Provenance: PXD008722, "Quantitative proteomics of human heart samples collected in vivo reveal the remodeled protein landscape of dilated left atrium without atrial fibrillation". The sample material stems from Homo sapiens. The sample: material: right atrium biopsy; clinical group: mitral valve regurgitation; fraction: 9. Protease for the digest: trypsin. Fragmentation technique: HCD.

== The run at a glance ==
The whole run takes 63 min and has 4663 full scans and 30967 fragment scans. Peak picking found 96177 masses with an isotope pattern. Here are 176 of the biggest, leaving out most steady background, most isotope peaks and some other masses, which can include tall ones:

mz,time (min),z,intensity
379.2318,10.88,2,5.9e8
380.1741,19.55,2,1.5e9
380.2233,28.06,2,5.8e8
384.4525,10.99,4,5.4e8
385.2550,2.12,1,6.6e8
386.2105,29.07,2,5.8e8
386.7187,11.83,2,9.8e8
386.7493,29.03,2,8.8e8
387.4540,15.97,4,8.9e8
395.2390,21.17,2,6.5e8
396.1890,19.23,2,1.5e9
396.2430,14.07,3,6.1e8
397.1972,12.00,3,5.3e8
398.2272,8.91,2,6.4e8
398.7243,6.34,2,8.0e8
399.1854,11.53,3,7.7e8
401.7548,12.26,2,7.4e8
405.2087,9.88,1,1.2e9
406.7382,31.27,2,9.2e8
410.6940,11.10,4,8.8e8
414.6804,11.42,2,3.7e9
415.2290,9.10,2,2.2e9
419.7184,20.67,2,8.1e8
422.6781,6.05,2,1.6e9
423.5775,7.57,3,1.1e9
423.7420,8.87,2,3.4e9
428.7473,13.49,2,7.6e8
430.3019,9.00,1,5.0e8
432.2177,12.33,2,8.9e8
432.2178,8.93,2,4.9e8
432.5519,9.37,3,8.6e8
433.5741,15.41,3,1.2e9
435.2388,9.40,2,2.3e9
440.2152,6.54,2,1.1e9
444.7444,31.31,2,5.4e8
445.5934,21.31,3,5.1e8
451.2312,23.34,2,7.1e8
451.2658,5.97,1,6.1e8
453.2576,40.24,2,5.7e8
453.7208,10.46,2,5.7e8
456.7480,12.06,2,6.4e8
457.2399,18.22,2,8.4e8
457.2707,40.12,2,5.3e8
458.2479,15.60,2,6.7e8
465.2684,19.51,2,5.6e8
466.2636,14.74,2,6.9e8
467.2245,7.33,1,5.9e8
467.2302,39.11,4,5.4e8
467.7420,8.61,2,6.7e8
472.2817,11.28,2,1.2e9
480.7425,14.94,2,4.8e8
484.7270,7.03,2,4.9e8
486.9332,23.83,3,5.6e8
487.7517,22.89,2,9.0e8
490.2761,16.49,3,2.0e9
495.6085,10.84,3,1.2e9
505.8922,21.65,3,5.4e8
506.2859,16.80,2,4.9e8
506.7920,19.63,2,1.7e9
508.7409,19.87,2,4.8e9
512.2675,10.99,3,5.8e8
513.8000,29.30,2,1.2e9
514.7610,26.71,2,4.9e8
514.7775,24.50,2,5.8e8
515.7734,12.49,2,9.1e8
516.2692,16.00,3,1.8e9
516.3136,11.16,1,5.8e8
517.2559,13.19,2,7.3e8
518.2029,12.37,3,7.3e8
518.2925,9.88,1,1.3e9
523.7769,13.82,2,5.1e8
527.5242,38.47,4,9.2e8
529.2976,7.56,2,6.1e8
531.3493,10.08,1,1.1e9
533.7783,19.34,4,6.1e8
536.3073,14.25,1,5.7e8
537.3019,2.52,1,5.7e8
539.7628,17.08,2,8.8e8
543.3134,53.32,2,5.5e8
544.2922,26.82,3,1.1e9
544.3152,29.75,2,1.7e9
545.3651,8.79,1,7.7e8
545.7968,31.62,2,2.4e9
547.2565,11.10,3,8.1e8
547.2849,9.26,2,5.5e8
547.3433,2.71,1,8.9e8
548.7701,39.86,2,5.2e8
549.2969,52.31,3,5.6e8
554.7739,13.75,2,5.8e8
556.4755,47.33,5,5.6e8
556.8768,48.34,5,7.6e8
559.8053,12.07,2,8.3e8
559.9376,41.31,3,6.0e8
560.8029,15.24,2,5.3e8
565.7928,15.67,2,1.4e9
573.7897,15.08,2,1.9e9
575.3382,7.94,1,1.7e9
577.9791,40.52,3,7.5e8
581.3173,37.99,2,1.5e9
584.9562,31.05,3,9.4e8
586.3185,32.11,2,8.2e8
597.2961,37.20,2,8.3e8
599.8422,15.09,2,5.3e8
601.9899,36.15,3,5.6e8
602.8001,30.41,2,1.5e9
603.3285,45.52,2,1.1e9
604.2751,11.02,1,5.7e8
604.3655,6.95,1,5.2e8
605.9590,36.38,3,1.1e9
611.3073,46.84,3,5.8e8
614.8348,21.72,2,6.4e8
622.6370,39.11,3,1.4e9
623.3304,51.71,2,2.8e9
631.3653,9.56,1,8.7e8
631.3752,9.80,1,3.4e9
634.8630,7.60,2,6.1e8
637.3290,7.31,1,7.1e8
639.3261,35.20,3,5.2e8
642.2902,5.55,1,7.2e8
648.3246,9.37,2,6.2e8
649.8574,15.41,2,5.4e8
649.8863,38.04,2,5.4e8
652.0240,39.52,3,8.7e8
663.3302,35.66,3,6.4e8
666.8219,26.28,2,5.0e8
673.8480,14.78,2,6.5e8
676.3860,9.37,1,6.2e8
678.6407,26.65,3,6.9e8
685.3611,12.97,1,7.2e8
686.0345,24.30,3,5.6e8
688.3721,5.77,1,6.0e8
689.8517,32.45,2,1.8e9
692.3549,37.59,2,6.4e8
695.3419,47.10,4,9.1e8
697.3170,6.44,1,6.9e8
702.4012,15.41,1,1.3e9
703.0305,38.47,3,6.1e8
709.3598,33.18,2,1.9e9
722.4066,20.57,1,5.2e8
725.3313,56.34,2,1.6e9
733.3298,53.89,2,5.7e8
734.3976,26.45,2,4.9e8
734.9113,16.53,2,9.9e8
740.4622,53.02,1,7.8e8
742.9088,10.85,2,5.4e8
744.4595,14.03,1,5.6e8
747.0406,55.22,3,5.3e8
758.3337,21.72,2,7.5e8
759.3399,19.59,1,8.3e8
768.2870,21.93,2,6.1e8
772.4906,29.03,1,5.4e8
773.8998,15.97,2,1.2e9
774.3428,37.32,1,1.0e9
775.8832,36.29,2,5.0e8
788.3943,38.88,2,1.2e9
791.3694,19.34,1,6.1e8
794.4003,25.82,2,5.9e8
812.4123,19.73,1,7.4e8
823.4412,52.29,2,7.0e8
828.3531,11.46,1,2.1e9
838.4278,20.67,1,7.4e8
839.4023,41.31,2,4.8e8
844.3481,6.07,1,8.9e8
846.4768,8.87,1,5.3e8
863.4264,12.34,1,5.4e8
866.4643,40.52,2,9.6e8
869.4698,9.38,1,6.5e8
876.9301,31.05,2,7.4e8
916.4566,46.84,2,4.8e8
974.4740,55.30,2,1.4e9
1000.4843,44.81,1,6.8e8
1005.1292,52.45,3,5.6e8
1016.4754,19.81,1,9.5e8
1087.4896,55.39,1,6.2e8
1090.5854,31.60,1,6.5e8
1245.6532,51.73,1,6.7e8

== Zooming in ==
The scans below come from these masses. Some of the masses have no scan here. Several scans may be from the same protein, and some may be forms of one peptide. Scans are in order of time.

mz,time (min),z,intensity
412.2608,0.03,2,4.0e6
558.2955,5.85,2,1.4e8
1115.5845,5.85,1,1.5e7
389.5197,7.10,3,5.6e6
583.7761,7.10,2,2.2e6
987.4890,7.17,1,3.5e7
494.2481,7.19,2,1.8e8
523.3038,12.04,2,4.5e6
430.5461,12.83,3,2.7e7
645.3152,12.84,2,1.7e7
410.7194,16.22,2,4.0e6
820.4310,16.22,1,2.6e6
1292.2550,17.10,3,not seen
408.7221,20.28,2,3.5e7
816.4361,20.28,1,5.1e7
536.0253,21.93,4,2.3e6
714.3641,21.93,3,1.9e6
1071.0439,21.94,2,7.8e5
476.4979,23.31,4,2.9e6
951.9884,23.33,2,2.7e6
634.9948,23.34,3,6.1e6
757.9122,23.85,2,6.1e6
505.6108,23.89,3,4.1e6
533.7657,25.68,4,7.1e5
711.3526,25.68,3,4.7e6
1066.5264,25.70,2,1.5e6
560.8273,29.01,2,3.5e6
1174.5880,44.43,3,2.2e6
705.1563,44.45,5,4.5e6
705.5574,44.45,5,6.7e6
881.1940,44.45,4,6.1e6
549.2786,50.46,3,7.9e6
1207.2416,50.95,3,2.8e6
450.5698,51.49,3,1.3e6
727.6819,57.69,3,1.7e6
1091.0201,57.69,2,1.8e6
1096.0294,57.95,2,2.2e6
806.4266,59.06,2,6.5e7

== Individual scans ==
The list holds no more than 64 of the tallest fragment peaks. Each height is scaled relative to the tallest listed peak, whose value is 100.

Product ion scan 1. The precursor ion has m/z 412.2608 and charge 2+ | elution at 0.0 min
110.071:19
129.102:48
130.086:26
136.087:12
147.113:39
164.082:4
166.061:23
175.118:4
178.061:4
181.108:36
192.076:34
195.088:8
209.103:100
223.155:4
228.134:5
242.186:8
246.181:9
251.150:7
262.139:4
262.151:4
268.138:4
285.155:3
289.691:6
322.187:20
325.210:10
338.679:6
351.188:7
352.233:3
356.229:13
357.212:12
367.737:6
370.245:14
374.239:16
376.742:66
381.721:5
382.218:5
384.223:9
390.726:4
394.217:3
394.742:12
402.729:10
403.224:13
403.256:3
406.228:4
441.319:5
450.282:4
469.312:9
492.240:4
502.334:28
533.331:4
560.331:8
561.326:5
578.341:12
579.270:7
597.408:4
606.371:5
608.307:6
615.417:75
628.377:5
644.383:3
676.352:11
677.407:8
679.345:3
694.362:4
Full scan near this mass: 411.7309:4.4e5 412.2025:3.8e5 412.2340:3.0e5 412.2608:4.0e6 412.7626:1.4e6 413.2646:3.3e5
Putative peptide: AHLKQVK (prob. 99%)
Source protein: Troponin I, cardiac muscle (TNNI3, P19429)
Peaks accounted for: 110.071 [imm H] | 129.102 [y(1)-H2O] | 130.086 [y(1)-NH3] | 147.113 [y(1)] | 181.108 [a(2)] | 209.103 [b(2)] | 223.155 [internal-HL-CO] | 228.134 [internal-QV] | 242.186 [internal-LK] | 246.181 [y(2)] | 251.150 [internal-HL] | 322.187 [b(3)] | 356.229 [y(3)-H2O] | 357.212 [y(3)-NH3] | 370.245 [internal-LKQ] | 374.239 [y(3)] | 376.742 [y(6)(2+)] | 403.256 [prec-H2O(2+)] | 450.282 [b(4)] | 469.312 [internal-LKQV] | 502.334 [y(4)] | 560.331 [b(5)-H2O] | 578.341 [b(5)] | 615.417 [y(5)] | 677.407 [b(6)]
Looks chimeric with: GHRPLDK/2 at m/z 411.73, with 195.088 [b(2)] | 262.139 [y(2)] | 351.188 [b(3)] | 561.326 [b(5)] | 628.377 [y(5)] | 676.352 [b(6)]

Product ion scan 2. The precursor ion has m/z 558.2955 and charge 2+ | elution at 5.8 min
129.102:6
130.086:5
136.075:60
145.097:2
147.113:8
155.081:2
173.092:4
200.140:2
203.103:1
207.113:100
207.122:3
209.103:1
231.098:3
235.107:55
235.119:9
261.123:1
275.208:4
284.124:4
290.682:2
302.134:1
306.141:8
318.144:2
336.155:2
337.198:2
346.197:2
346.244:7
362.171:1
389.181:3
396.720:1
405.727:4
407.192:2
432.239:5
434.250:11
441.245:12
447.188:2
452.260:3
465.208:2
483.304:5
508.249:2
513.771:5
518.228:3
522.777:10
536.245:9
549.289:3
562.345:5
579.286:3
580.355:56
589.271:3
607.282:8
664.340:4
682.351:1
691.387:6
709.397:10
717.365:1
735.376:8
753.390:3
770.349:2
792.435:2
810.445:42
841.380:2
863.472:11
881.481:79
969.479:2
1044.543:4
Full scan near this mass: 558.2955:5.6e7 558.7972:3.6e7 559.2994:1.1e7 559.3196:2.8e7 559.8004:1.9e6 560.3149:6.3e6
Putative peptide: AYATEPHAKK (prob. 99%)
Source protein: Troponin I, cardiac muscle (TNNI3, P19429)
Peaks accounted for: 129.102 [y(1)-H2O] | 130.086 [y(1)-NH3] | 136.075 [imm Y] | 145.097 [internal-AT-CO] | 147.113 [y(1)] | 155.081 [internal-AT-H2O] | 173.092 [internal-AT] | 200.140 [internal-AK] | 203.103 [internal-TE-CO] | 207.113 [a(2)] | 207.122 [internal-PH-CO] | 209.103 [internal-HA] | 231.098 [internal-TE] | 235.107 [b(2)] | 235.119 [internal-PH] | 275.208 [y(2)] | 284.124 [internal-ATE-H2O] | 290.682 [y(5)(2+)] | 302.134 [internal-ATE] | 306.141 [b(3)] | 318.144 [internal-YAT-H2O] | 336.155 [internal-YAT] | 337.198 [internal-HAK] | 346.197 [y(6)-H2O(2+)] | 346.244 [y(3)] | 389.181 [b(4)-H2O] | 396.720 [y(7)-H2O(2+)] | 405.727 [y(7)(2+)] | 407.192 [b(4)] | 432.239 [y(8)-H2O(2+)] | 434.250 [internal-PHAK] | 441.245 [y(8)(2+)] | 465.208 [internal-TEPH] | 483.304 [y(4)] | 513.771 [y(9)-H2O(2+)] | 518.228 [b(5)-H2O] | 522.777 [y(9)(2+)] | 549.289 [prec-H2O(2+)] | 580.355 [y(5)] | 691.387 [y(6)-H2O] | 709.397 [y(6)] | 770.349 [b(7)] | 792.435 [y(7)-H2O] | 810.445 [y(7)] | 841.380 [b(8)] | 863.472 [y(8)-H2O] | 881.481 [y(8)] | 969.479 [b(9)] | 1044.543 [y(9)]

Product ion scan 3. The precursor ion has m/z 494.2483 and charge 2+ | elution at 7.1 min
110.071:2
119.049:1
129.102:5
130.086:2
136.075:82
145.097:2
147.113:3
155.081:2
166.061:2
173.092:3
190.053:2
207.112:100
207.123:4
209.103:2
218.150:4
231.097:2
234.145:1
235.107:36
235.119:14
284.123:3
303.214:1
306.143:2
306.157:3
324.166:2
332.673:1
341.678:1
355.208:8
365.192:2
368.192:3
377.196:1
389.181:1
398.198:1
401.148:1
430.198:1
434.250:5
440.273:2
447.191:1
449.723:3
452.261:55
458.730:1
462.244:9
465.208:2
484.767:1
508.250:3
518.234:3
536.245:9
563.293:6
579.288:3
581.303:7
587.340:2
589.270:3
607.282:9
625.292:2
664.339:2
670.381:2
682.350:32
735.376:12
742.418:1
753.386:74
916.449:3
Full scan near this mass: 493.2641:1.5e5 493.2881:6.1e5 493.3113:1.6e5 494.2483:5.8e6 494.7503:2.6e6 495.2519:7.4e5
Against scan 2, this peptide measures about 128.09 Da lighter. Shared peaks include that scan's b(2), b(3) and y(1). Moved by the same mass: scan 2's y(3) to 218.150 (y(2) here), y(4) to 355.208 (y(3) here), y(5) to 452.261 (y(4) here), y(6) to 581.303 (y(5) here), y(7) to 682.350 (y(6) here).
Putative peptide: AYATEPHAK (prob. 99%)
Source protein: Troponin I, cardiac muscle (TNNI3, P19429)
Peaks accounted for: 110.071 [imm H] | 129.102 [y(1)-H2O] | 130.086 [y(1)-NH3] | 136.075 [imm Y] | 145.097 [internal-AT-CO] | 147.113 [y(1)] | 155.081 [internal-AT-H2O] | 173.092 [internal-AT] | 207.112 [a(2)] | 207.123 [internal-PH-CO] | 209.103 [internal-HA] | 218.150 [y(2)] | 231.097 [internal-TE] | 235.107 [b(2)] | 235.119 [internal-PH] | 306.143 [b(3)] | 306.157 [internal-PHA] | 332.673 [y(6)-H2O(2+)] | 341.678 [y(6)(2+)] | 355.208 [y(3)] | 368.192 [y(7)-H2O(2+)] | 377.196 [y(7)(2+)] | 389.181 [b(4)-H2O] | 434.250 [y(4)-H2O] | 449.723 [y(8)-H2O(2+)] | 452.261 [y(4)] | 458.730 [y(8)(2+)] | 465.208 [internal-TEPH] | 563.293 [y(5)-H2O] | 581.303 [y(5)] | 664.339 [y(6)-H2O] | 682.350 [y(6)] | 735.376 [y(7)-H2O] | 753.386 [y(7)] | 916.449 [y(8)]

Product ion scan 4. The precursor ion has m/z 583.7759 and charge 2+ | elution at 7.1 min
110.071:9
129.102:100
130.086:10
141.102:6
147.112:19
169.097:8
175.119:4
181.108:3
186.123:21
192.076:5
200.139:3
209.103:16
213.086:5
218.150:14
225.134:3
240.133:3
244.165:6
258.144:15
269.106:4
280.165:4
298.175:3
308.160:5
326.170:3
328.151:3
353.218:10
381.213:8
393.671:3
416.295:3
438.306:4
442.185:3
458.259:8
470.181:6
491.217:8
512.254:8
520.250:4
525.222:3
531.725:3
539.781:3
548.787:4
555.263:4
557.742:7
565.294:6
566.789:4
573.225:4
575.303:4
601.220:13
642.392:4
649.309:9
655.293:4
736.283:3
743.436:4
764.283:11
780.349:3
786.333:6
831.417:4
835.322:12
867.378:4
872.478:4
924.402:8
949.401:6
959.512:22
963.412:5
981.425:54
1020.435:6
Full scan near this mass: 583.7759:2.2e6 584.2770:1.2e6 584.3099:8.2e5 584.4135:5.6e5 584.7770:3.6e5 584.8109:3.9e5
Putative peptide: GKGGSMHMYAK (prob. 99%)
Source protein: Pyruvate dehydrogenase E1 component subunit alpha, somatic form, mitochondrial (PDHA1, P08559)
Peaks accounted for: 110.071 [imm H] | 129.102 [y(1)-H2O] | 130.086 [y(1)-NH3] | 147.112 [y(1)] | 169.097 [b(2)-NH3] | 186.123 [b(2)] | 200.139 [y(2)-H2O] | 218.150 [y(2)] | 225.134 [b(3)-H2O] | 328.151 [b(7)(2+)] | 381.213 [y(3)] | 393.671 [b(8)(2+)] | 491.217 [y(9)(2+)] | 512.254 [y(4)] | 555.263 [y(10)(2+)] | 649.309 [y(5)] | 655.293 [b(7)] | 780.349 [y(6)] | 786.333 [b(8)] | 867.378 [y(7)] | 924.402 [y(8)] | 949.401 [b(9)] | 963.412 [y(9)-H2O] | 981.425 [y(9)] | 1020.435 [b(10)]

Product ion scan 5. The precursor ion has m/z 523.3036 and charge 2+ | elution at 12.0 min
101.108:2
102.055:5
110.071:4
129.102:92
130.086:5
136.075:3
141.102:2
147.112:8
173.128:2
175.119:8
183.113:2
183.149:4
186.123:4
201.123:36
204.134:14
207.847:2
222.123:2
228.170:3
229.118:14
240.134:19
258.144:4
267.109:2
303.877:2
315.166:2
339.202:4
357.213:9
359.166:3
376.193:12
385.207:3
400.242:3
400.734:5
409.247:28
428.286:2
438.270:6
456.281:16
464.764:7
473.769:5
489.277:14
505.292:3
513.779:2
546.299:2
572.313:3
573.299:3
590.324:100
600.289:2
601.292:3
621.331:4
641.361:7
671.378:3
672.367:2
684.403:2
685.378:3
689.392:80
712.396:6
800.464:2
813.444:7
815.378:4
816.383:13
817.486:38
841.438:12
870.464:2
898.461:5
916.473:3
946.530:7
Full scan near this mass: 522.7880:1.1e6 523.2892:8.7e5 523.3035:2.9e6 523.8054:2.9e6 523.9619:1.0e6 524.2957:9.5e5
Putative peptide: VEKVTISNR (prob. 99%)
Source protein: Heat shock protein HSP 90-beta (HSP90AB1, P08238) (or a close relative)
Peaks accounted for: 101.108 [imm K] | 102.055 [imm E] | 175.119 [y(1)] | 201.123 [a(2)] | 228.170 [internal-KV] | 229.118 [b(2)] | 240.134 [internal-EK-H2O] | 258.144 [internal-EK] | 315.166 [internal-ISN] | 339.202 [b(3)-H2O] | 357.213 [b(3)] | 359.166 [y(3)-NH3] | 376.193 [y(3)] | 400.242 [y(7)-H2O(2+)] | 400.734 [y(7)-NH3(2+)] | 409.247 [y(7)(2+)] | 428.286 [a(4)] | 438.270 [b(4)-H2O] | 456.281 [b(4)] | 464.764 [y(8)-H2O(2+)] | 473.769 [y(8)(2+)] | 489.277 [y(4)] | 572.313 [y(5)-H2O] | 573.299 [y(5)-NH3] | 590.324 [y(5)] | 671.378 [y(6)-H2O] | 672.367 [y(6)-NH3] | 689.392 [y(6)] | 800.464 [y(7)-NH3] | 817.486 [y(7)] | 946.530 [y(8)]

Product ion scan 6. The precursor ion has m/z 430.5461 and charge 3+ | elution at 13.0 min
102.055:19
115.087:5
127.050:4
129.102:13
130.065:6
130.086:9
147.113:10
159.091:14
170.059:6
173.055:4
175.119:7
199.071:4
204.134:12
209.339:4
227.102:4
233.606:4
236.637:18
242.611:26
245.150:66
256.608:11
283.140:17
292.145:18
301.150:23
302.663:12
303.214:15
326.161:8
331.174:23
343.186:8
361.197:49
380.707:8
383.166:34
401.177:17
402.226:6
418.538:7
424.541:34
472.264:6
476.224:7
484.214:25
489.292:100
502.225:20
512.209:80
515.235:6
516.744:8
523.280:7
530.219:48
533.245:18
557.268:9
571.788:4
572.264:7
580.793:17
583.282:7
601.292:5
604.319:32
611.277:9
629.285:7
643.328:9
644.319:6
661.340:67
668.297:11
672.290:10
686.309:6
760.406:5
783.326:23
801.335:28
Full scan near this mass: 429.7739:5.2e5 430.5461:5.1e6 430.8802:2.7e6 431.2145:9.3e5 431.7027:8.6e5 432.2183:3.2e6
Putative peptide: EN[+0.9840]REVGDWRK (prob. 99%)
Source protein: Troponin I, cardiac muscle (TNNI3, P19429)
Peaks accounted for: 102.055 [a(1)] | 129.102 [y(1)-H2O] | 130.086 [y(1)-NH3] | 147.113 [y(1)] | 159.091 [imm W] | 173.055 [internal-GD] | 236.637 [y(3)-NH3(2+)] | 245.150 [y(3)(2+)] | 256.608 [b(4)-H2O(2+)] | 302.663 [y(4)(2+)] | 303.214 [y(2)] | 331.174 [y(5)(2+)] | 343.186 [internal-WR] | 380.707 [y(6)(2+)] | 383.166 [b(3)-H2O] | 401.177 [b(3)] | 424.541 [prec-H2O(3+)] | 472.264 [y(3)-NH3] | 489.292 [y(3)] | 502.225 [a(4)] | 512.209 [b(4)-H2O] | 515.235 [internal-GDWR] | 523.280 [y(8)(2+)] | 530.219 [b(4)] | 571.788 [y(9)-H2O(2+)] | 572.264 [b(9)(2+)] | 580.793 [y(9)(2+)] | 601.292 [a(5)] | 604.319 [y(4)] | 611.277 [b(5)-H2O] | 629.285 [b(5)] | 643.328 [y(5)-H2O] | 644.319 [y(5)-NH3] | 661.340 [y(5)] | 668.297 [b(6)-H2O] | 686.309 [b(6)] | 760.406 [y(6)] | 783.326 [b(7)-H2O] | 801.335 [b(7)]

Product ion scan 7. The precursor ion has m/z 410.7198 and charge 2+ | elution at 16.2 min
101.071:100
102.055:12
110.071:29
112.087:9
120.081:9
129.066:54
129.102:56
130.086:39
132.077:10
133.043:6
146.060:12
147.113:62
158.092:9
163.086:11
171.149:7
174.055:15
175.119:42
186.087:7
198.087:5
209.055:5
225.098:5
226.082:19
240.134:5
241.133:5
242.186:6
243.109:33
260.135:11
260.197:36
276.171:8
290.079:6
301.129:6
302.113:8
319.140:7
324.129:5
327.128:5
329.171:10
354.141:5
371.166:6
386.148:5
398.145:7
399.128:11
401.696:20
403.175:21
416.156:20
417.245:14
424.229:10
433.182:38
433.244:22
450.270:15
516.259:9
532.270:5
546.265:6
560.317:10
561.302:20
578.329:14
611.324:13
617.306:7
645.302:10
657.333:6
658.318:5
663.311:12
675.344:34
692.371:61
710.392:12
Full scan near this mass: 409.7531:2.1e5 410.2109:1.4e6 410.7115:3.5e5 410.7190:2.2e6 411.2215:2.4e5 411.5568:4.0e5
Putative peptide: GANQW[+3.9949]IK (prob. 90%)
Source protein: Pyruvate dehydrogenase E1 component subunit alpha, somatic form, mitochondrial (PDHA1, P08559)
Peaks accounted for: 101.071 [a(2)] | 129.066 [b(2)] | 129.102 [y(1)-H2O] | 130.086 [y(1)-NH3] | 147.113 [y(1)] | 158.092 [internal-AN-CO] | 186.087 [internal-AN] | 225.098 [b(3)-H2O] | 226.082 [b(3)-NH3] | 242.186 [y(2)-H2O] | 243.109 [b(3)] | 260.197 [y(2)] | 319.140 [internal-QW[+3.9949]] | 354.141 [b(4)-NH3] | 371.166 [b(4)] | 433.182 [internal-NQW[+3.9949]] | 433.244 [y(3)-NH3] | 450.270 [y(3)] | 546.265 [internal-NQW[+3.9949]I] | 560.317 [y(4)-H2O] | 561.302 [y(4)-NH3] | 578.329 [y(4)] | 675.344 [y(5)-NH3] | 692.371 [y(5)]

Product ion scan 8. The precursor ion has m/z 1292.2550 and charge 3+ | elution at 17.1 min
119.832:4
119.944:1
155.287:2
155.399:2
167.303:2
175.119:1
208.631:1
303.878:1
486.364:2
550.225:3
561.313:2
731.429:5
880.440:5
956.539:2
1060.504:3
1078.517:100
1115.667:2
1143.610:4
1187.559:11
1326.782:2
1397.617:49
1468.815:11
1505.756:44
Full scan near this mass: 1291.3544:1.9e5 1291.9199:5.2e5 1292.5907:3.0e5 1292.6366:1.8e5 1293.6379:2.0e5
Putative peptide: no peptide assigned

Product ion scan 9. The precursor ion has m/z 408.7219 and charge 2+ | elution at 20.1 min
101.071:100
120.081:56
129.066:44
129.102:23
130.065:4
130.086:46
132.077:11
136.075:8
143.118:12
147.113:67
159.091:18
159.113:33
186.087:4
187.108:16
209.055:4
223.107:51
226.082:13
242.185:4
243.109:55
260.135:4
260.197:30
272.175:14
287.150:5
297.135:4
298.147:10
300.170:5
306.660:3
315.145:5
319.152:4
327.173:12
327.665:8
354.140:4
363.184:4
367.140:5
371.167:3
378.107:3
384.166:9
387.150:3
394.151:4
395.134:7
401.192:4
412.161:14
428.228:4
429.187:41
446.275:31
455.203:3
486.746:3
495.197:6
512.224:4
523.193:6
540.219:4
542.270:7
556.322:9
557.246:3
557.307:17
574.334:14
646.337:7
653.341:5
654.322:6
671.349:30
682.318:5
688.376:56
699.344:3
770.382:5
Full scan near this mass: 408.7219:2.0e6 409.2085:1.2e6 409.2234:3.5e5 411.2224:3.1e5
Relative to scan 7, this peptide measures about 4.00 Da lighter. Shared peaks include scan 7's b(2), b(3), b(4), y(1) and y(2). Shifted by that mass: scan 7's y(3) to 446.275, y(4) to 574.334, y(5) to 688.376.
Putative peptide: GANQWIK (prob. 98%)
Source protein: Pyruvate dehydrogenase E1 component subunit alpha, somatic form, mitochondrial (PDHA1, P08559)
Peaks accounted for: 101.071 [a(2)] | 129.066 [b(2)] | 129.102 [y(1)-H2O] | 130.086 [y(1)-NH3] | 147.113 [y(1)] | 159.091 [imm W] | 186.087 [internal-AN] | 226.082 [b(3)-NH3] | 242.185 [y(2)-H2O] | 243.109 [b(3)] | 260.197 [y(2)] | 272.175 [internal-WI-CO] | 287.150 [internal-QW-CO] | 300.170 [internal-WI] | 315.145 [internal-QW] | 354.140 [b(4)-NH3] | 371.167 [b(4)] | 428.228 [internal-QWI] | 429.187 [internal-NQW] | 446.275 [y(3)] | 540.219 [b(5)-NH3] | 542.270 [internal-NQWI] | 556.322 [y(4)-H2O] | 557.246 [b(5)] | 557.307 [y(4)-NH3] | 574.334 [y(4)] | 671.349 [y(5)-NH3] | 688.376 [y(5)]

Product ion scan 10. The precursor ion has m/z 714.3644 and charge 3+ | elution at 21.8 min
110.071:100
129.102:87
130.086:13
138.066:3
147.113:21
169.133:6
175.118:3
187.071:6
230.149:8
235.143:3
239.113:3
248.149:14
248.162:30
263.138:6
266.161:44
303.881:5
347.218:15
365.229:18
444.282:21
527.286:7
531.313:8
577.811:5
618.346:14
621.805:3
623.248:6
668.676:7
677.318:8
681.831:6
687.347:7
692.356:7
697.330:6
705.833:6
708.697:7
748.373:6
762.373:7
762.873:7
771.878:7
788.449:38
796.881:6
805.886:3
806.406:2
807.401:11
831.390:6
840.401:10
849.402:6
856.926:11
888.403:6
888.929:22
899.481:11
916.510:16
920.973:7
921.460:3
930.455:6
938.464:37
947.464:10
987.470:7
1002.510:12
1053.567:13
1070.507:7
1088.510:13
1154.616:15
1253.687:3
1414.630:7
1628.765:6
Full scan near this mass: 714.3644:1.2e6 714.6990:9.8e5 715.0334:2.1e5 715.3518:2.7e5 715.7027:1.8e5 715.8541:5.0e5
Putative peptide: HKVYAC[+57.0215]EVTHQGLSSPVTK (prob. 99%)
Source protein: Immunoglobulin kappa light chain (P0DOX7) (or a close relative)
Peaks accounted for: 110.071 [imm H] | 129.102 [y(1)-H2O] | 130.086 [y(1)-NH3] | 147.113 [y(1)] | 230.149 [y(2)-H2O] | 235.143 [internal-VY-CO] | 239.113 [internal-TH] | 248.149 [b(2)-H2O] | 248.162 [y(2)] | 263.138 [internal-VY] | 266.161 [b(2)] | 347.218 [b(3)-H2O] | 365.229 [b(3)] | 444.282 [y(4)] | 527.286 [y(10)(2+)] | 531.313 [y(5)] | 577.811 [y(11)(2+)] | 618.346 [y(6)] | 668.676 [y(18)(3+)] | 677.318 [b(11)(2+)] | 705.833 [b(12)(2+)] | 708.697 [prec-NH3(3+)] | 762.373 [b(13)(2+)] | 762.873 [y(14)-H2O(2+)] | 771.878 [y(14)(2+)] | 788.449 [y(8)] | 796.881 [b(14)-H2O(2+)] | 805.886 [b(14)(2+)] | 807.401 [y(15)(2+)] | 840.401 [b(15)-H2O(2+)] | 849.402 [b(15)(2+)] | 888.403 [b(7)] | 888.929 [y(16)(2+)] | 899.481 [y(9)-NH3] | 916.510 [y(9)] | 938.464 [y(17)(2+)] | 947.464 [b(17)(2+)] | 987.470 [b(8)] | 1002.510 [y(18)(2+)] | 1053.567 [y(10)] | 1070.507 [b(9)-H2O] | 1088.510 [b(9)] | 1154.616 [y(11)] | 1253.687 [y(12)]

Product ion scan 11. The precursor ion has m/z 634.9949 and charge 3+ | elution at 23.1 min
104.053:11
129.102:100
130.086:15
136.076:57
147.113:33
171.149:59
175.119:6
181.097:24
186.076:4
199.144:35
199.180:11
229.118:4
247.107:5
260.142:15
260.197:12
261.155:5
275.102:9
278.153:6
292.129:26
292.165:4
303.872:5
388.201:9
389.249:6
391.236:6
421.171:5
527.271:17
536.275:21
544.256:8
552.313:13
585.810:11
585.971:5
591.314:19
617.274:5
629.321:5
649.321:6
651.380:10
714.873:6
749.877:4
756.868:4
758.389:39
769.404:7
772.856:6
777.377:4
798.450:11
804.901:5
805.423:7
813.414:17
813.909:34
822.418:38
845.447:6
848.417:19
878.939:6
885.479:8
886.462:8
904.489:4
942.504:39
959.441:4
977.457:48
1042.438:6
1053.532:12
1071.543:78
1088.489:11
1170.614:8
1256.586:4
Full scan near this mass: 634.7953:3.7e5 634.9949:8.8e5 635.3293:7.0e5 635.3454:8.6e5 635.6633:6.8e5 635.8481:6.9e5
Putative peptide: MKQSNNEANLREEVLK (prob. 90%)
Source protein: Programmed cell death 6-interacting protein (PDCD6IP, Q8WUM4)
Peaks accounted for: 104.053 [imm M] | 129.102 [y(1)-H2O] | 130.086 [y(1)-NH3] | 147.113 [y(1)] | 229.118 [b(4)-H2O(2+)] | 260.142 [b(2)] | 260.197 [y(2)] | 388.201 [b(3)] | 591.314 [y(15)(3+)] | 629.321 [prec-NH3(3+)] | 714.873 [y(12)(2+)] | 749.877 [y(13)-NH3(2+)] | 758.389 [y(13)(2+)] | 772.856 [b(13)(2+)] | 813.414 [y(14)-H2O(2+)] | 813.909 [y(14)-NH3(2+)] | 822.418 [y(14)(2+)] | 878.939 [b(15)(2+)] | 886.462 [y(15)(2+)]
Looks chimeric with: VVEGSFVYKGGK/2 at m/z 635.35, with 199.144 [b(2)] | 261.155 [y(3)] | 389.249 [y(4)] | 552.313 [y(5)] | 651.380 [y(6)] | 798.450 [y(7)] | 885.479 [y(8)] | 942.504 [y(9)] | 1071.543 [y(10)] | 1170.614 [y(11)]

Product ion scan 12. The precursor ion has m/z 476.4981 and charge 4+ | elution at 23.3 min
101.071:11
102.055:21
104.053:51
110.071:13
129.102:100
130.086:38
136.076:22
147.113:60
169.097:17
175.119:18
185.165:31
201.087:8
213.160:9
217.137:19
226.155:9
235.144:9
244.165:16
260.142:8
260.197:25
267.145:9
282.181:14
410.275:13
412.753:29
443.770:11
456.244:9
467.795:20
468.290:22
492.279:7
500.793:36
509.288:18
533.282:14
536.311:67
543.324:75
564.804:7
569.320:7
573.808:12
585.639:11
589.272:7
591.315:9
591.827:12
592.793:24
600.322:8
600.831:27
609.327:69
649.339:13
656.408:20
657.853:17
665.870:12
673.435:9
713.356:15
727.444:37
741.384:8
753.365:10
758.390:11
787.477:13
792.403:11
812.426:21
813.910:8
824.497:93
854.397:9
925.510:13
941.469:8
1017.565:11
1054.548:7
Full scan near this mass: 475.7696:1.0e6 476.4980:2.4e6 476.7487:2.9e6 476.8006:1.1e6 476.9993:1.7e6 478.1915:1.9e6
Same neutral mass as scan 11, in a different charge state and at about the same time. Shared peaks include that scan's b(2), y(1), y(2), y(13)(2+) and y(15)(3+).
Putative peptide: MKQSNNEANLREEVLK (prob. 99%)
Source protein: Programmed cell death 6-interacting protein (PDCD6IP, Q8WUM4)
Peaks accounted for: 101.071 [imm Q] | 102.055 [imm E] | 104.053 [imm M] | 129.102 [y(1)-H2O] | 130.086 [y(1)-NH3] | 147.113 [y(1)] | 260.142 [b(2)] | 260.197 [y(2)] | 443.770 [y(7)(2+)] | 492.279 [y(8)-NH3(2+)] | 500.793 [y(8)(2+)] | 536.311 [y(9)(2+)] | 589.272 [b(5)] | 591.315 [y(15)(3+)] | 591.827 [y(10)-H2O(2+)] | 600.322 [y(5)-NH3] | 600.831 [y(10)(2+)] | 649.339 [y(11)-NH3(2+)] | 657.853 [y(11)(2+)] | 758.390 [y(13)(2+)] | 813.910 [y(14)-NH3(2+)]

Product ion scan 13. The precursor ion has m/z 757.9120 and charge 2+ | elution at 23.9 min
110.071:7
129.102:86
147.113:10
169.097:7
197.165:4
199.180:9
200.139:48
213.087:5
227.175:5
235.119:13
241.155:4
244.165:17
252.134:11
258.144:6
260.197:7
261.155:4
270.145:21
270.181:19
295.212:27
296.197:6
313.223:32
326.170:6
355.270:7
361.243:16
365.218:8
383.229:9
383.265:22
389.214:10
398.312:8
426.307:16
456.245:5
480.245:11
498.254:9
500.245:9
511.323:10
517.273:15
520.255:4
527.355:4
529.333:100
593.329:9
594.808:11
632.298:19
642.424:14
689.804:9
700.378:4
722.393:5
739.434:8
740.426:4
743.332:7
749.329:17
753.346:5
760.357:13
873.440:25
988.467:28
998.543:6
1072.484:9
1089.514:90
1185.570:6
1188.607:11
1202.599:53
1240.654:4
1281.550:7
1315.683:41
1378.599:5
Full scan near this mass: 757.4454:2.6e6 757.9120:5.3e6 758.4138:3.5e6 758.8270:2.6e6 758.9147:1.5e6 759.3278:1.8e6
Putative peptide: AKLITDLQDQNQK (prob. 99%)
Source protein: Kinesin-1 heavy chain (KIF5B, P33176)
Peaks accounted for: 129.102 [y(1)-H2O] | 147.113 [y(1)] | 199.180 [internal-LI-CO] | 200.139 [b(2)] | 227.175 [internal-LI] | 258.144 [y(2)-NH3] | 295.212 [b(3)-H2O] | 296.197 [b(3)-NH3] | 313.223 [b(3)] | 355.270 [internal-KLI] | 389.214 [y(3)] | 398.312 [a(4)] | 426.307 [b(4)] | 500.245 [y(4)-NH3] | 517.273 [y(4)] | 527.355 [b(5)] | 632.298 [y(5)] | 722.393 [y(12)(2+)] | 743.332 [y(6)-NH3] | 760.357 [y(6)] | 873.440 [y(7)] | 988.467 [y(8)] | 998.543 [b(9)] | 1072.484 [y(9)-NH3] | 1089.514 [y(9)] | 1185.570 [y(10)-NH3] | 1202.599 [y(10)] | 1240.654 [b(11)] | 1315.683 [y(11)]

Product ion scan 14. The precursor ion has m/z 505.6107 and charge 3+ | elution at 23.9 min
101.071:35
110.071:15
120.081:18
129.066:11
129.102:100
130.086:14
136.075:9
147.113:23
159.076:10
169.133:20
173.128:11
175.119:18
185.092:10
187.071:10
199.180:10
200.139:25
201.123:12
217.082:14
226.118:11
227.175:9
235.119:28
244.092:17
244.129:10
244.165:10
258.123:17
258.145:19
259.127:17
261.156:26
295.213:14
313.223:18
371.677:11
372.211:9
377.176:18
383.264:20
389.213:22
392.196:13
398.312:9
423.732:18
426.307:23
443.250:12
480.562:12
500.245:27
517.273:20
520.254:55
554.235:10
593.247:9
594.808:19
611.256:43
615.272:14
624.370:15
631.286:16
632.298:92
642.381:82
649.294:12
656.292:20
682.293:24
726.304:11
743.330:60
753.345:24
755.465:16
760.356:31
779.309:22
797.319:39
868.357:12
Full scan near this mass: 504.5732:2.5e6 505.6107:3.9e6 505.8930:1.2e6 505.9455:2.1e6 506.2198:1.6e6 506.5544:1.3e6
The same neutral mass as scan 13, at another charge and at about the same time. The peaks in common include scan 13's b(2), b(3), b(4), y(1), y(3), y(4), y(5) and y(6).
Putative peptide: AKLITDLQDQNQK (prob. 99%)
Source protein: Kinesin-1 heavy chain (KIF5B, P33176)
Peaks accounted for: 101.071 [imm Q] | 129.102 [y(1)-H2O] | 130.086 [y(1)-NH3] | 147.113 [y(1)] | 200.139 [b(2)] | 258.145 [y(2)-NH3] | 295.213 [b(3)-H2O] | 313.223 [b(3)] | 371.677 [y(6)-H2O(2+)] | 389.213 [y(3)] | 398.312 [a(4)] | 426.307 [b(4)] | 443.250 [internal-LITD] | 500.245 [y(4)-NH3] | 517.273 [y(4)] | 615.272 [y(5)-NH3] | 624.370 [b(6)-H2O] | 632.298 [y(5)] | 642.381 [b(6)] | 743.330 [y(6)-NH3] | 755.465 [b(7)] | 760.356 [y(6)]
Looks chimeric with: HPGDFGADAQGAMNK/3 at m/z 505.89, with 235.119 [b(2)] | 261.156 [y(2)] | 392.196 [y(3)] | 520.254 [y(5)] | 554.235 [b(5)] | 611.256 [b(6)] | 682.293 [b(7)] | 797.319 [b(8)] | 868.357 [b(9)]

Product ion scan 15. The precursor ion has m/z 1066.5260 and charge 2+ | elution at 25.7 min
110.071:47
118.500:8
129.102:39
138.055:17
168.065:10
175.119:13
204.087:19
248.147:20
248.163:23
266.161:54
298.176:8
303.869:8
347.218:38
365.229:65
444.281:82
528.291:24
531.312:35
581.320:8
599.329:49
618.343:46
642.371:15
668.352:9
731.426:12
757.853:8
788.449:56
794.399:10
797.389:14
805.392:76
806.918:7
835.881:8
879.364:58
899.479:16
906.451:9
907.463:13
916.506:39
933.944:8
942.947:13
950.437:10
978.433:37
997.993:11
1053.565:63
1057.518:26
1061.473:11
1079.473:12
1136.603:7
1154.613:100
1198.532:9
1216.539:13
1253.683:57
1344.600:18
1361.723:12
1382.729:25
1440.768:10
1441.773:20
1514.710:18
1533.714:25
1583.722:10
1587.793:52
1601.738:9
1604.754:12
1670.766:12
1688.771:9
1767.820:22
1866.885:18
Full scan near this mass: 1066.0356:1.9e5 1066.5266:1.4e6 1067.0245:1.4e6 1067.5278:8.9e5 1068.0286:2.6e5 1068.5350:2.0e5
Compared with scan 10, the neutral mass is about 9.03 Da lighter. The peaks in common include scan 10's y(4), y(5), y(6), y(8), y(9), y(10), y(11) and y(12). Moved by the same mass, divided by the ion's charge: that scan's b(7) to 879.364, b(8) to 978.433, b(9) to 1079.473, b(13)(2+) to 757.853, b(17)(2+) to 942.947.
Putative peptide: HKVYAC[+47.9847]EVTHQGLSSPVTK (prob. 90%)
Source protein: Immunoglobulin kappa light chain (P0DOX7) (or a close relative)
Peaks accounted for: 110.071 [imm H] | 129.102 [y(1)-H2O] | 248.147 [b(2)-H2O] | 248.163 [y(2)] | 266.161 [b(2)] | 298.176 [internal-PVT] | 347.218 [b(3)-H2O] | 365.229 [b(3)] | 444.281 [y(4)] | 528.291 [b(4)] | 531.312 [y(5)] | 581.320 [b(5)-H2O] | 599.329 [b(5)] | 618.343 [y(6)] | 731.426 [y(7)] | 757.853 [b(13)(2+)] | 788.449 [y(8)] | 835.881 [b(15)-H2O(2+)] | 879.364 [b(7)] | 899.479 [y(9)-NH3] | 916.506 [y(9)] | 933.944 [y(17)(2+)] | 942.947 [b(17)(2+)] | 950.437 [a(8)] | 978.433 [b(8)] | 997.993 [y(18)(2+)] | 1053.565 [y(10)] | 1057.518 [prec-H2O(2+)] | 1061.473 [b(9)-H2O] | 1079.473 [b(9)] | 1136.603 [y(11)-H2O] | 1154.613 [y(11)] | 1198.532 [b(10)-H2O] | 1216.539 [b(10)] | 1253.683 [y(12)] | 1344.600 [b(11)] | 1382.729 [y(13)] | 1514.710 [b(13)] | 1533.714 [y(14)] | 1583.722 [b(14)-H2O] | 1601.738 [b(14)] | 1604.754 [y(15)] | 1670.766 [b(15)-H2O] | 1688.771 [b(15)] | 1767.820 [y(16)] | 1866.885 [y(17)]

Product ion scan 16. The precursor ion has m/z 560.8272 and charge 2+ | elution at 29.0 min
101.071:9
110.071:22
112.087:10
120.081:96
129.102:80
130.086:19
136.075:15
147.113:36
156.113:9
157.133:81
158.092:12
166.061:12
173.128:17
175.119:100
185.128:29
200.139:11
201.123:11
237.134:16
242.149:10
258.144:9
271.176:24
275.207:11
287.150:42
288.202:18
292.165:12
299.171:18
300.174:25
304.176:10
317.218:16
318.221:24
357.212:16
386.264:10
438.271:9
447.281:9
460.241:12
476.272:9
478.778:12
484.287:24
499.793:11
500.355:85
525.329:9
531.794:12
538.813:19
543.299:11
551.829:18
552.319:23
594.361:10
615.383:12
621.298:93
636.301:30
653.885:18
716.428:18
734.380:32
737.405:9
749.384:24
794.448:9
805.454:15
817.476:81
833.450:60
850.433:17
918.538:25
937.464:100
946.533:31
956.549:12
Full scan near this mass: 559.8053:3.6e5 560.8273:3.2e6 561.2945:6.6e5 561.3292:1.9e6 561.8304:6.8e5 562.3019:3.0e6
Putative peptide: FRTTDIVIR (prob. 99%)
Source protein: (E3-independent) E2 ubiquitin-conjugating enzyme (UBE2O, Q9C0C9)
Peaks accounted for: 112.087 [imm R-NH3] | 120.081 [imm F] | 158.092 [y(1)-NH3] | 175.119 [y(1)] | 271.176 [y(2)-NH3] | 287.150 [b(2)-NH3] | 288.202 [y(2)] | 304.176 [b(2)] | 478.778 [y(8)-NH3(2+)] | 500.355 [y(4)] | 615.383 [y(5)] | 621.298 [b(5)] | 716.428 [y(6)] | 734.380 [b(6)] | 805.454 [a(7)] | 817.476 [y(7)] | 833.450 [b(7)] | 918.538 [a(8)] | 946.533 [b(8)] | 956.549 [y(8)-NH3]

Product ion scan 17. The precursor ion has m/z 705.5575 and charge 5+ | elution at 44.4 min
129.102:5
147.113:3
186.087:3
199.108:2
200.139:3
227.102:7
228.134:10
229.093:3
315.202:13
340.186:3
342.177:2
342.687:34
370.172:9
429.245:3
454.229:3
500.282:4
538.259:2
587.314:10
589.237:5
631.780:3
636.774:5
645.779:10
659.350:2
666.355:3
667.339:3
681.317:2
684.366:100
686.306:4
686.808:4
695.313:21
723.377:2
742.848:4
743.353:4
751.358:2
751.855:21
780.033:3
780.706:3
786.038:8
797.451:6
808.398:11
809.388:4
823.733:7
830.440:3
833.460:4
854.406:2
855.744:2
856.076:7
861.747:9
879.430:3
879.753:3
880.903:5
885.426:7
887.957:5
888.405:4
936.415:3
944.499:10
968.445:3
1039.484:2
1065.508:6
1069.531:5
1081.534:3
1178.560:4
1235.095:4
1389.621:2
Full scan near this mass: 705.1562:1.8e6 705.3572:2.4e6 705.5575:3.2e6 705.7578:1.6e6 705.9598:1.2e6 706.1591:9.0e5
Putative peptide: EC[+57.0215]YQSHRDTIVLLC[+57.0215]KPEPELNAAIPSANPAK via the M+2 peak (prob. 98%)
Source protein: Programmed cell death 6-interacting protein (PDCD6IP, Q8WUM4)
Peaks accounted for: 129.102 [y(1)-H2O] | 147.113 [y(1)] | 186.087 [internal-NA] | 199.108 [internal-PE-CO] | 200.139 [y(2)-H2O] | 227.102 [internal-PE] | 228.134 [internal-LN] | 315.202 [y(3)] | 340.186 [internal-PEL] | 342.687 [y(7)(2+)] | 370.172 [internal-PSAN] | 429.245 [y(4)] | 454.229 [internal-PELN] | 500.282 [y(5)] | 538.259 [internal-PSANPA] | 587.314 [y(6)] | 589.237 [b(9)(2+)] | 636.774 [b(10)-H2O(2+)] | 645.779 [b(10)(2+)] | 666.355 [y(7)-H2O] | 667.339 [y(7)-NH3] | 684.366 [y(7)] | 686.306 [b(11)-H2O(2+)] | 686.808 [b(11)-H2O(2+) isotope] | 695.313 [b(11)(2+)] | 742.848 [b(12)-H2O(2+)] | 743.353 [b(12)-H2O(2+) isotope] | 751.855 [b(12)(2+)] | 786.038 [b(19)(3+)] | 797.451 [y(8)] | 808.398 [b(13)(2+)] | 823.733 [b(20)(3+)] | 861.747 [b(21)(3+)] | 885.426 [b(22)(3+)] | 888.405 [b(14)(2+)] | 1065.508 [b(17)(2+)] | 1178.560 [b(19)(2+)] | 1235.095 [b(20)(2+)] | 1389.621 [b(11)]

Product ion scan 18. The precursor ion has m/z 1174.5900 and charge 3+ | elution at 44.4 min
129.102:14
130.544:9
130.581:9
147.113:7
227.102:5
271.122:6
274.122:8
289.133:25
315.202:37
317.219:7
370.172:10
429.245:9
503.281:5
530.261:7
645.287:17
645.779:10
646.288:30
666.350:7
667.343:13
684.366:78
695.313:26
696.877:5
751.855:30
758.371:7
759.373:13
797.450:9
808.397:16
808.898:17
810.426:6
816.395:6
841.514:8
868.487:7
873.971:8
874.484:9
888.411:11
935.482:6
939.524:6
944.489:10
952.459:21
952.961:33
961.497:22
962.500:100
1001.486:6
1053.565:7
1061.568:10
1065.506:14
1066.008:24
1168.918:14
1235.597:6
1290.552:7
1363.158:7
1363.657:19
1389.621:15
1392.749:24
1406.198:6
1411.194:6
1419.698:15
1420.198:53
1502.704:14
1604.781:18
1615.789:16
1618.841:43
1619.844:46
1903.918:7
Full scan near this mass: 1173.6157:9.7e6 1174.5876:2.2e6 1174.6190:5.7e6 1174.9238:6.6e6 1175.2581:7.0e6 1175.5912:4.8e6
Putative peptide: EC[+57.0215]YQSHRDTIVLLC[+57.0215]KPEPELNAAIPSANPAK (prob. 99%)
Source protein: Programmed cell death 6-interacting protein (PDCD6IP, Q8WUM4)
Peaks accounted for: 129.102 [y(1)-H2O] | 147.113 [y(1)] | 227.102 [internal-PE] | 274.122 [internal-LC[+57.0215]] | 289.133 [internal-C[+57.0215]K] | 315.202 [y(3)] | 370.172 [internal-PSAN] | 429.245 [y(4)] | 645.779 [b(10)(2+)] | 666.350 [y(7)-H2O] | 667.343 [y(7)-NH3] | 684.366 [y(7)] | 695.313 [b(11)(2+)] | 696.877 [y(14)(2+)] | 751.855 [b(12)(2+)] | 797.450 [y(8)] | 808.397 [b(13)(2+)] | 808.898 [b(13)(2+) isotope] | 868.487 [y(9)] | 873.971 [y(17)(2+)] | 888.411 [b(14)(2+)] | 939.524 [y(10)] | 952.459 [b(15)(2+)] | 952.961 [b(15)(2+) isotope] | 1053.565 [y(11)] | 1065.506 [b(17)(2+)] | 1066.008 [b(17)(2+) isotope] | 1168.918 [prec-NH3(3+)] | 1290.552 [b(10)] | 1363.158 [b(23)(2+)] | 1363.657 [b(23)(2+) isotope] | 1389.621 [b(11)] | 1392.749 [y(14)] | 1411.194 [b(24)-NH3(2+)] | 1419.698 [b(24)(2+)] | 1502.704 [b(12)] | 1615.789 [b(13)] | 1618.841 [y(16)] | 1619.844 [y(16) isotope] | 1903.918 [b(15)]

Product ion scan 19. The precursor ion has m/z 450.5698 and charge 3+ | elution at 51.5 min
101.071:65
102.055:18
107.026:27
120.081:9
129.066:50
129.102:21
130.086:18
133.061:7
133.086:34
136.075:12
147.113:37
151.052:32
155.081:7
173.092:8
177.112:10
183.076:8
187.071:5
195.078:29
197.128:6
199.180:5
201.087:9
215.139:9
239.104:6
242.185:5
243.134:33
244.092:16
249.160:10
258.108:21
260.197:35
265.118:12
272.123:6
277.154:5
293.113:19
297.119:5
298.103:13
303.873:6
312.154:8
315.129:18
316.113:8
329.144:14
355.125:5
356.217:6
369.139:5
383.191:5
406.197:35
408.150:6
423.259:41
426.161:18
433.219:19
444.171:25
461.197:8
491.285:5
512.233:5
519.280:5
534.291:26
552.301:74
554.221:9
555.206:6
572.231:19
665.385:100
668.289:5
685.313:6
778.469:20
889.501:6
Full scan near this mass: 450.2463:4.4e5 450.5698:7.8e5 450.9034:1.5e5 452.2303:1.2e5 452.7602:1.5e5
Putative peptide: GAEADQIIEYLK (prob. 99%)
Source protein: Aminoacyl tRNA synthase complex-interacting multifunctional protein 1 (AIMP1, Q12904)
Peaks accounted for: 101.071 [a(2)] | 102.055 [imm E] | 129.066 [b(2)] | 129.102 [y(1)-H2O] | 130.086 [y(1)-NH3] | 136.075 [imm Y] | 147.113 [y(1)] | 173.092 [internal-AE-CO] | 183.076 [internal-AE-H2O] | 187.071 [internal-AD] | 201.087 [internal-AE] | 215.139 [internal-IE-CO] | 242.185 [y(2)-H2O] | 243.134 [internal-IE] | 244.092 [internal-DQ] | 249.160 [internal-YL-CO] | 258.108 [b(3)] | 260.197 [y(2)] | 265.118 [internal-EY-CO] | 272.123 [internal-AEA] | 277.154 [internal-YL] | 293.113 [internal-EY] | 298.103 [internal-EAD-H2O] | 315.129 [internal-ADQ] | 316.113 [internal-EAD] | 329.144 [b(4)] | 356.217 [internal-IIE] | 406.197 [internal-IEY] | 423.259 [y(3)] | 426.161 [b(5)-H2O] | 444.171 [b(5)] | 519.280 [internal-IIEY] | 534.291 [y(4)-H2O] | 552.301 [y(4)] | 554.221 [b(6)-H2O] | 555.206 [b(6)-NH3] | 572.231 [b(6)] | 665.385 [y(5)] | 668.289 [b(7)-NH3] | 685.313 [b(7)] | 778.469 [y(6)] | 889.501 [y(7)-NH3]

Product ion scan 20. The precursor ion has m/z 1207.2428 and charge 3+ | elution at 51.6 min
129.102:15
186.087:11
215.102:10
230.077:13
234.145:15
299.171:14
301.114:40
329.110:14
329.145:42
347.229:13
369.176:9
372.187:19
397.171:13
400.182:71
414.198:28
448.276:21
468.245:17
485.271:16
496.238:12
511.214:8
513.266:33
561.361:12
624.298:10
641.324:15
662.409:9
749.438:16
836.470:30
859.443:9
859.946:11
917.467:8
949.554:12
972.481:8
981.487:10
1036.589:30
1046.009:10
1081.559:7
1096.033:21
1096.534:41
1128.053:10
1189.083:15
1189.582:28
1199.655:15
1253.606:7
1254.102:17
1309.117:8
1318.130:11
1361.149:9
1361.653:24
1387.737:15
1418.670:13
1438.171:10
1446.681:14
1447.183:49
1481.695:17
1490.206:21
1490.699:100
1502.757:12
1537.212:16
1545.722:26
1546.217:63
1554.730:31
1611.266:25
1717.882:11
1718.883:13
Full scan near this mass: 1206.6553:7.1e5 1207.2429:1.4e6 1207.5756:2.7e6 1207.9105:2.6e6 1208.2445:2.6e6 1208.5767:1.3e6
Putative peptide: VDNALQSGNSQESVTEQDSKDSTYSLSSTLTLSK (prob. 99%)
Source protein: Immunoglobulin kappa light chain (P0DOX7) (or a close relative)
Peaks accounted for: 129.102 [y(1)-H2O] | 186.087 [internal-NA] | 215.102 [b(2)] | 230.077 [internal-DN] | 234.145 [y(2)] | 299.171 [internal-NAL] | 301.114 [internal-DNA] | 329.145 [b(3)] | 347.229 [y(3)] | 372.187 [a(4)] | 400.182 [b(4)] | 414.198 [internal-DNAL] | 448.276 [y(4)] | 485.271 [a(5)] | 496.238 [b(5)-NH3] | 513.266 [b(5)] | 561.361 [y(5)] | 624.298 [b(6)-NH3] | 641.324 [b(6)] | 662.409 [y(6)] | 749.438 [y(7)] | 836.470 [y(8)] | 859.443 [y(16)(2+)] | 859.946 [y(16)(2+) isotope] | 949.554 [y(9)] | 972.481 [y(18)-NH3(2+)] | 1036.589 [y(10)] | 1096.033 [y(20)(2+)] | 1096.534 [y(20)(2+) isotope] | 1189.083 [y(22)(2+)] | 1189.582 [y(22)(2+) isotope] | 1199.655 [y(11)] | 1253.606 [y(23)(2+)] | 1254.102 [y(23)(2+) isotope] | 1309.117 [y(24)-NH3(2+)] | 1361.149 [y(25)(2+)] | 1361.653 [y(25)(2+) isotope] | 1387.737 [y(13)] | 1438.171 [y(27)-NH3(2+)] | 1446.681 [y(27)(2+)] | 1481.695 [y(28)-NH3(2+)] | 1490.206 [y(28)(2+)] | 1502.757 [y(14)] | 1545.722 [y(29)-NH3(2+)] | 1546.217 [y(29)-NH3(2+) isotope] | 1717.882 [y(16)] | 1718.883 [y(16) isotope]

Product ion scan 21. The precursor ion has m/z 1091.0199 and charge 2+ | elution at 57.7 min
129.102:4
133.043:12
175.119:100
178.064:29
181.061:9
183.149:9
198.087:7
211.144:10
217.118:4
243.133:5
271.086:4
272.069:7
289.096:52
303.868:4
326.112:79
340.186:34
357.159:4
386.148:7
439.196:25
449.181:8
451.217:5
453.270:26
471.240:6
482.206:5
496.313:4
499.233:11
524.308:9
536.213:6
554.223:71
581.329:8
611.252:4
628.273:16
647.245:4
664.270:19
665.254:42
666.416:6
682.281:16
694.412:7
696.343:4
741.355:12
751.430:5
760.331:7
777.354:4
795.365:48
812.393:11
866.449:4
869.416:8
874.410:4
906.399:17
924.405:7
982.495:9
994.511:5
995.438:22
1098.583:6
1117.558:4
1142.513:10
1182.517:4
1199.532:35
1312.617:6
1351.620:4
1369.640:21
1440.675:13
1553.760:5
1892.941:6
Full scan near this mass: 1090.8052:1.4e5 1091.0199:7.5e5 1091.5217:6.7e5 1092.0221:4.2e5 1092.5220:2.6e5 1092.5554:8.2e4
Putative peptide: C[+57.0215]QPLELAGLGFAELQDLC[+47.9847]R (prob. 90%)
Source protein: Troponin I, cardiac muscle (TNNI3, P19429)
Peaks accounted for: 133.043 [a(1)] | 175.119 [y(1)] | 183.149 [internal-PL-CO] | 211.144 [internal-PL] | 243.133 [internal-LE] | 271.086 [b(2)-H2O] | 272.069 [b(2)-NH3] | 289.096 [b(2)] | 326.112 [y(2)] | 340.186 [internal-PLE] | 386.148 [b(3)] | 439.196 [y(3)] | 453.270 [internal-PLEL] | 471.240 [a(4)] | 482.206 [b(4)-NH3] | 499.233 [b(4)] | 524.308 [internal-PLELA] | 536.213 [y(4)-H2O] | 554.223 [y(4)] | 581.329 [internal-PLELAG] | 611.252 [b(5)-NH3] | 628.273 [b(5)] | 664.270 [y(5)-H2O] | 665.254 [y(5)-NH3] | 682.281 [y(5)] | 741.355 [b(6)] | 777.354 [y(6)-H2O] | 795.365 [y(6)] | 812.393 [b(7)] | 869.416 [b(8)] | 906.399 [y(7)-H2O] | 924.405 [y(7)] | 982.495 [b(9)] | 995.438 [y(8)] | 1142.513 [y(9)] | 1182.517 [y(10)-NH3] | 1199.532 [y(10)] | 1312.617 [y(11)] | 1351.620 [y(12)-H2O] | 1369.640 [y(12)] | 1440.675 [y(13)] | 1553.760 [y(14)] | 1892.941 [y(17)]

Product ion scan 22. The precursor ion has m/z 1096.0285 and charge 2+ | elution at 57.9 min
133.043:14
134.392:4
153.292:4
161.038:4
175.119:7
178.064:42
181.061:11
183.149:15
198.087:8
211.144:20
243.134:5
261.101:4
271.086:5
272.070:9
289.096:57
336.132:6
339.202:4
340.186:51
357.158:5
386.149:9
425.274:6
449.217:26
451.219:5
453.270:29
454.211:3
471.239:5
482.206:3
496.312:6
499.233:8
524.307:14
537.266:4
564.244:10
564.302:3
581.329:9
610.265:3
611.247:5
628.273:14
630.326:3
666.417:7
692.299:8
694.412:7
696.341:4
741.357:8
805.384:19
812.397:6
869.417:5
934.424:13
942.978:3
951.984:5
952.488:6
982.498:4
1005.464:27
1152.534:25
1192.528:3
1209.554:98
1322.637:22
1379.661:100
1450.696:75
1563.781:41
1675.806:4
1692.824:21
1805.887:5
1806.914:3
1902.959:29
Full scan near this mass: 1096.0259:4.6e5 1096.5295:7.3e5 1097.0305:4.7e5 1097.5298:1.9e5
Putative peptide: C[+57.0215]QPLELAGLGFAELQ[+0.9840]DLC[+57.0215]R (prob. 50%); else anything else (prob. 50%)
Source protein: Troponin I, cardiac muscle (TNNI3, P19429), if the peptide is right
Peaks accounted for: 133.043 [a(1)] | 175.119 [y(1)] | 183.149 [internal-PL-CO] | 211.144 [internal-PL] | 243.134 [internal-LE] | 261.101 [a(2)] | 271.086 [b(2)-H2O] | 272.070 [b(2)-NH3] | 289.096 [b(2)] | 339.202 [internal-QPL] | 340.186 [internal-PLE] | 386.149 [b(3)] | 453.270 [internal-PLEL] | 471.239 [a(4)] | 482.206 [b(4)-NH3] | 499.233 [b(4)] | 524.307 [internal-PLELA] | 581.329 [internal-PLELAG] | 610.265 [b(5)-H2O] | 611.247 [b(5)-NH3] | 628.273 [b(5)] | 692.299 [y(5)] | 741.357 [b(6)] | 805.384 [y(6)] | 812.397 [b(7)] | 869.417 [b(8)] | 934.424 [y(7)] | 942.978 [y(17)-H2O(2+)] | 951.984 [y(17)(2+)] | 952.488 [y(17)(2+) isotope] | 982.498 [b(9)] | 1005.464 [y(8)] | 1152.534 [y(9)] | 1192.528 [y(10)-NH3] | 1209.554 [y(10)] | 1322.637 [y(11)] | 1379.661 [y(12)] | 1450.696 [y(13)] | 1563.781 [y(14)] | 1675.806 [y(15)-NH3] | 1692.824 [y(15)] | 1902.959 [y(17)]

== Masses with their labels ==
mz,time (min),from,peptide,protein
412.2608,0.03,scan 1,AHLKQVK,TNNI3
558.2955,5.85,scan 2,AYATEPHAKK,TNNI3
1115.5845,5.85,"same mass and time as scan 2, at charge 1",AYATEPHAKK,TNNI3
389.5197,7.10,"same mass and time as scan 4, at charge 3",GKGGSMHMYAK,PDHA1
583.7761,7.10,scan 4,GKGGSMHMYAK,PDHA1
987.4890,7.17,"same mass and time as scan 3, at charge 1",AYATEPHAK,TNNI3
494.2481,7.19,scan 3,AYATEPHAK,TNNI3
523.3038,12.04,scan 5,VEKVTISNR,HSP90AB1 (or a close relative)
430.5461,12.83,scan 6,EN[+0.9840]REVGDWRK,TNNI3
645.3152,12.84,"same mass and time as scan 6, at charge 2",EN[+0.9840]REVGDWRK,TNNI3
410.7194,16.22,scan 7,GANQW[+3.9949]IK,PDHA1
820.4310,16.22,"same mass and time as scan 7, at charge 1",GANQW[+3.9949]IK,PDHA1
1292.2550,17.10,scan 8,no label,-
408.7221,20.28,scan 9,GANQWIK,PDHA1
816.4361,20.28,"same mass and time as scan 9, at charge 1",GANQWIK,PDHA1
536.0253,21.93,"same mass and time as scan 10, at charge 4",HKVYAC[+57.0215]EVTHQGLSSPVTK,Immunoglobulin kappa light chain (P0DOX7) (or a close relative)
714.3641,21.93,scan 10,HKVYAC[+57.0215]EVTHQGLSSPVTK,Immunoglobulin kappa light chain (P0DOX7) (or a close relative)
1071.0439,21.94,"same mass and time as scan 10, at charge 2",HKVYAC[+57.0215]EVTHQGLSSPVTK,Immunoglobulin kappa light chain (P0DOX7) (or a close relative)
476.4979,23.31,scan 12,MKQSNNEANLREEVLK,PDCD6IP
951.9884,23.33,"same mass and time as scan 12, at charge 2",MKQSNNEANLREEVLK,PDCD6IP
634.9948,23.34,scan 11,MKQSNNEANLREEVLK,PDCD6IP
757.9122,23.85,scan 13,AKLITDLQDQNQK,KIF5B
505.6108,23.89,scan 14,AKLITDLQDQNQK,KIF5B
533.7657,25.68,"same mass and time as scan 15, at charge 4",HKVYAC[+47.9847]EVTHQGLSSPVTK,Immunoglobulin kappa light chain (P0DOX7) (or a close relative)
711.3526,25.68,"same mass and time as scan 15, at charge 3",HKVYAC[+47.9847]EVTHQGLSSPVTK,Immunoglobulin kappa light chain (P0DOX7) (or a close relative)
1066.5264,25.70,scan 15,HKVYAC[+47.9847]EVTHQGLSSPVTK,Immunoglobulin kappa light chain (P0DOX7) (or a close relative)
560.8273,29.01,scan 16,FRTTDIVIR,UBE2O
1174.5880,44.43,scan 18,EC[+57.0215]YQSHRDTIVLLC[+57.0215]KPEPELNAAIPSANPAK,PDCD6IP
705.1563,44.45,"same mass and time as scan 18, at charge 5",EC[+57.0215]YQSHRDTIVLLC[+57.0215]KPEPELNAAIPSANPAK,PDCD6IP
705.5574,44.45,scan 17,EC[+57.0215]YQSHRDTIVLLC[+57.0215]KPEPELNAAIPSANPAK via the M+2 peak,PDCD6IP
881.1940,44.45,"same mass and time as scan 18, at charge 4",EC[+57.0215]YQSHRDTIVLLC[+57.0215]KPEPELNAAIPSANPAK,PDCD6IP
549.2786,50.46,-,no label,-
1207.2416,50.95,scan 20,VDNALQSGNSQESVTEQDSKDSTYSLSSTLTLSK,Immunoglobulin kappa light chain (P0DOX7) (or a close relative)
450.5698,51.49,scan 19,GAEADQIIEYLK,AIMP1
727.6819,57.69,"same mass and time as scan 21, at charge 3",C[+57.0215]QPLELAGLGFAELQDLC[+47.9847]R,TNNI3
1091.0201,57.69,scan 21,C[+57.0215]QPLELAGLGFAELQDLC[+47.9847]R,TNNI3
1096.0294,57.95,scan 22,C[+57.0215]QPLELAGLGFAELQ[+0.9840]DLC[+57.0215]R (only a guess),"TNNI3, if the peptide is right"
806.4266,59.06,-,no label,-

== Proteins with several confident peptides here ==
- Scans 1, 2, 3, 6 and 21: 5 peptides of Troponin I, cardiac muscle (TNNI3, P19429). These scans cover residues 28-37, 80-98, 171-177 and 184-193 of its 210 residues. Scan 22 may belong here too.
- Scans 4, 7 and 9: 2 peptides of Pyruvate dehydrogenase E1 component subunit alpha, somatic form, mitochondrial (PDHA1, P08559). These scans cover residues 148-158 and 379-385 of its 390 residues.
- Scans 10, 15 and 20: 2 peptides of Immunoglobulin kappa light chain (P0DOX7). These scans cover residues 150-183 and 189-207 of its 214 residues. Each could also come from a close relative.
- Scans 11, 12, 17 and 18: 2 peptides of Programmed cell death 6-interacting protein (PDCD6IP, Q8WUM4). These scans cover residues 511-541 and 639-654 of its 868 residues.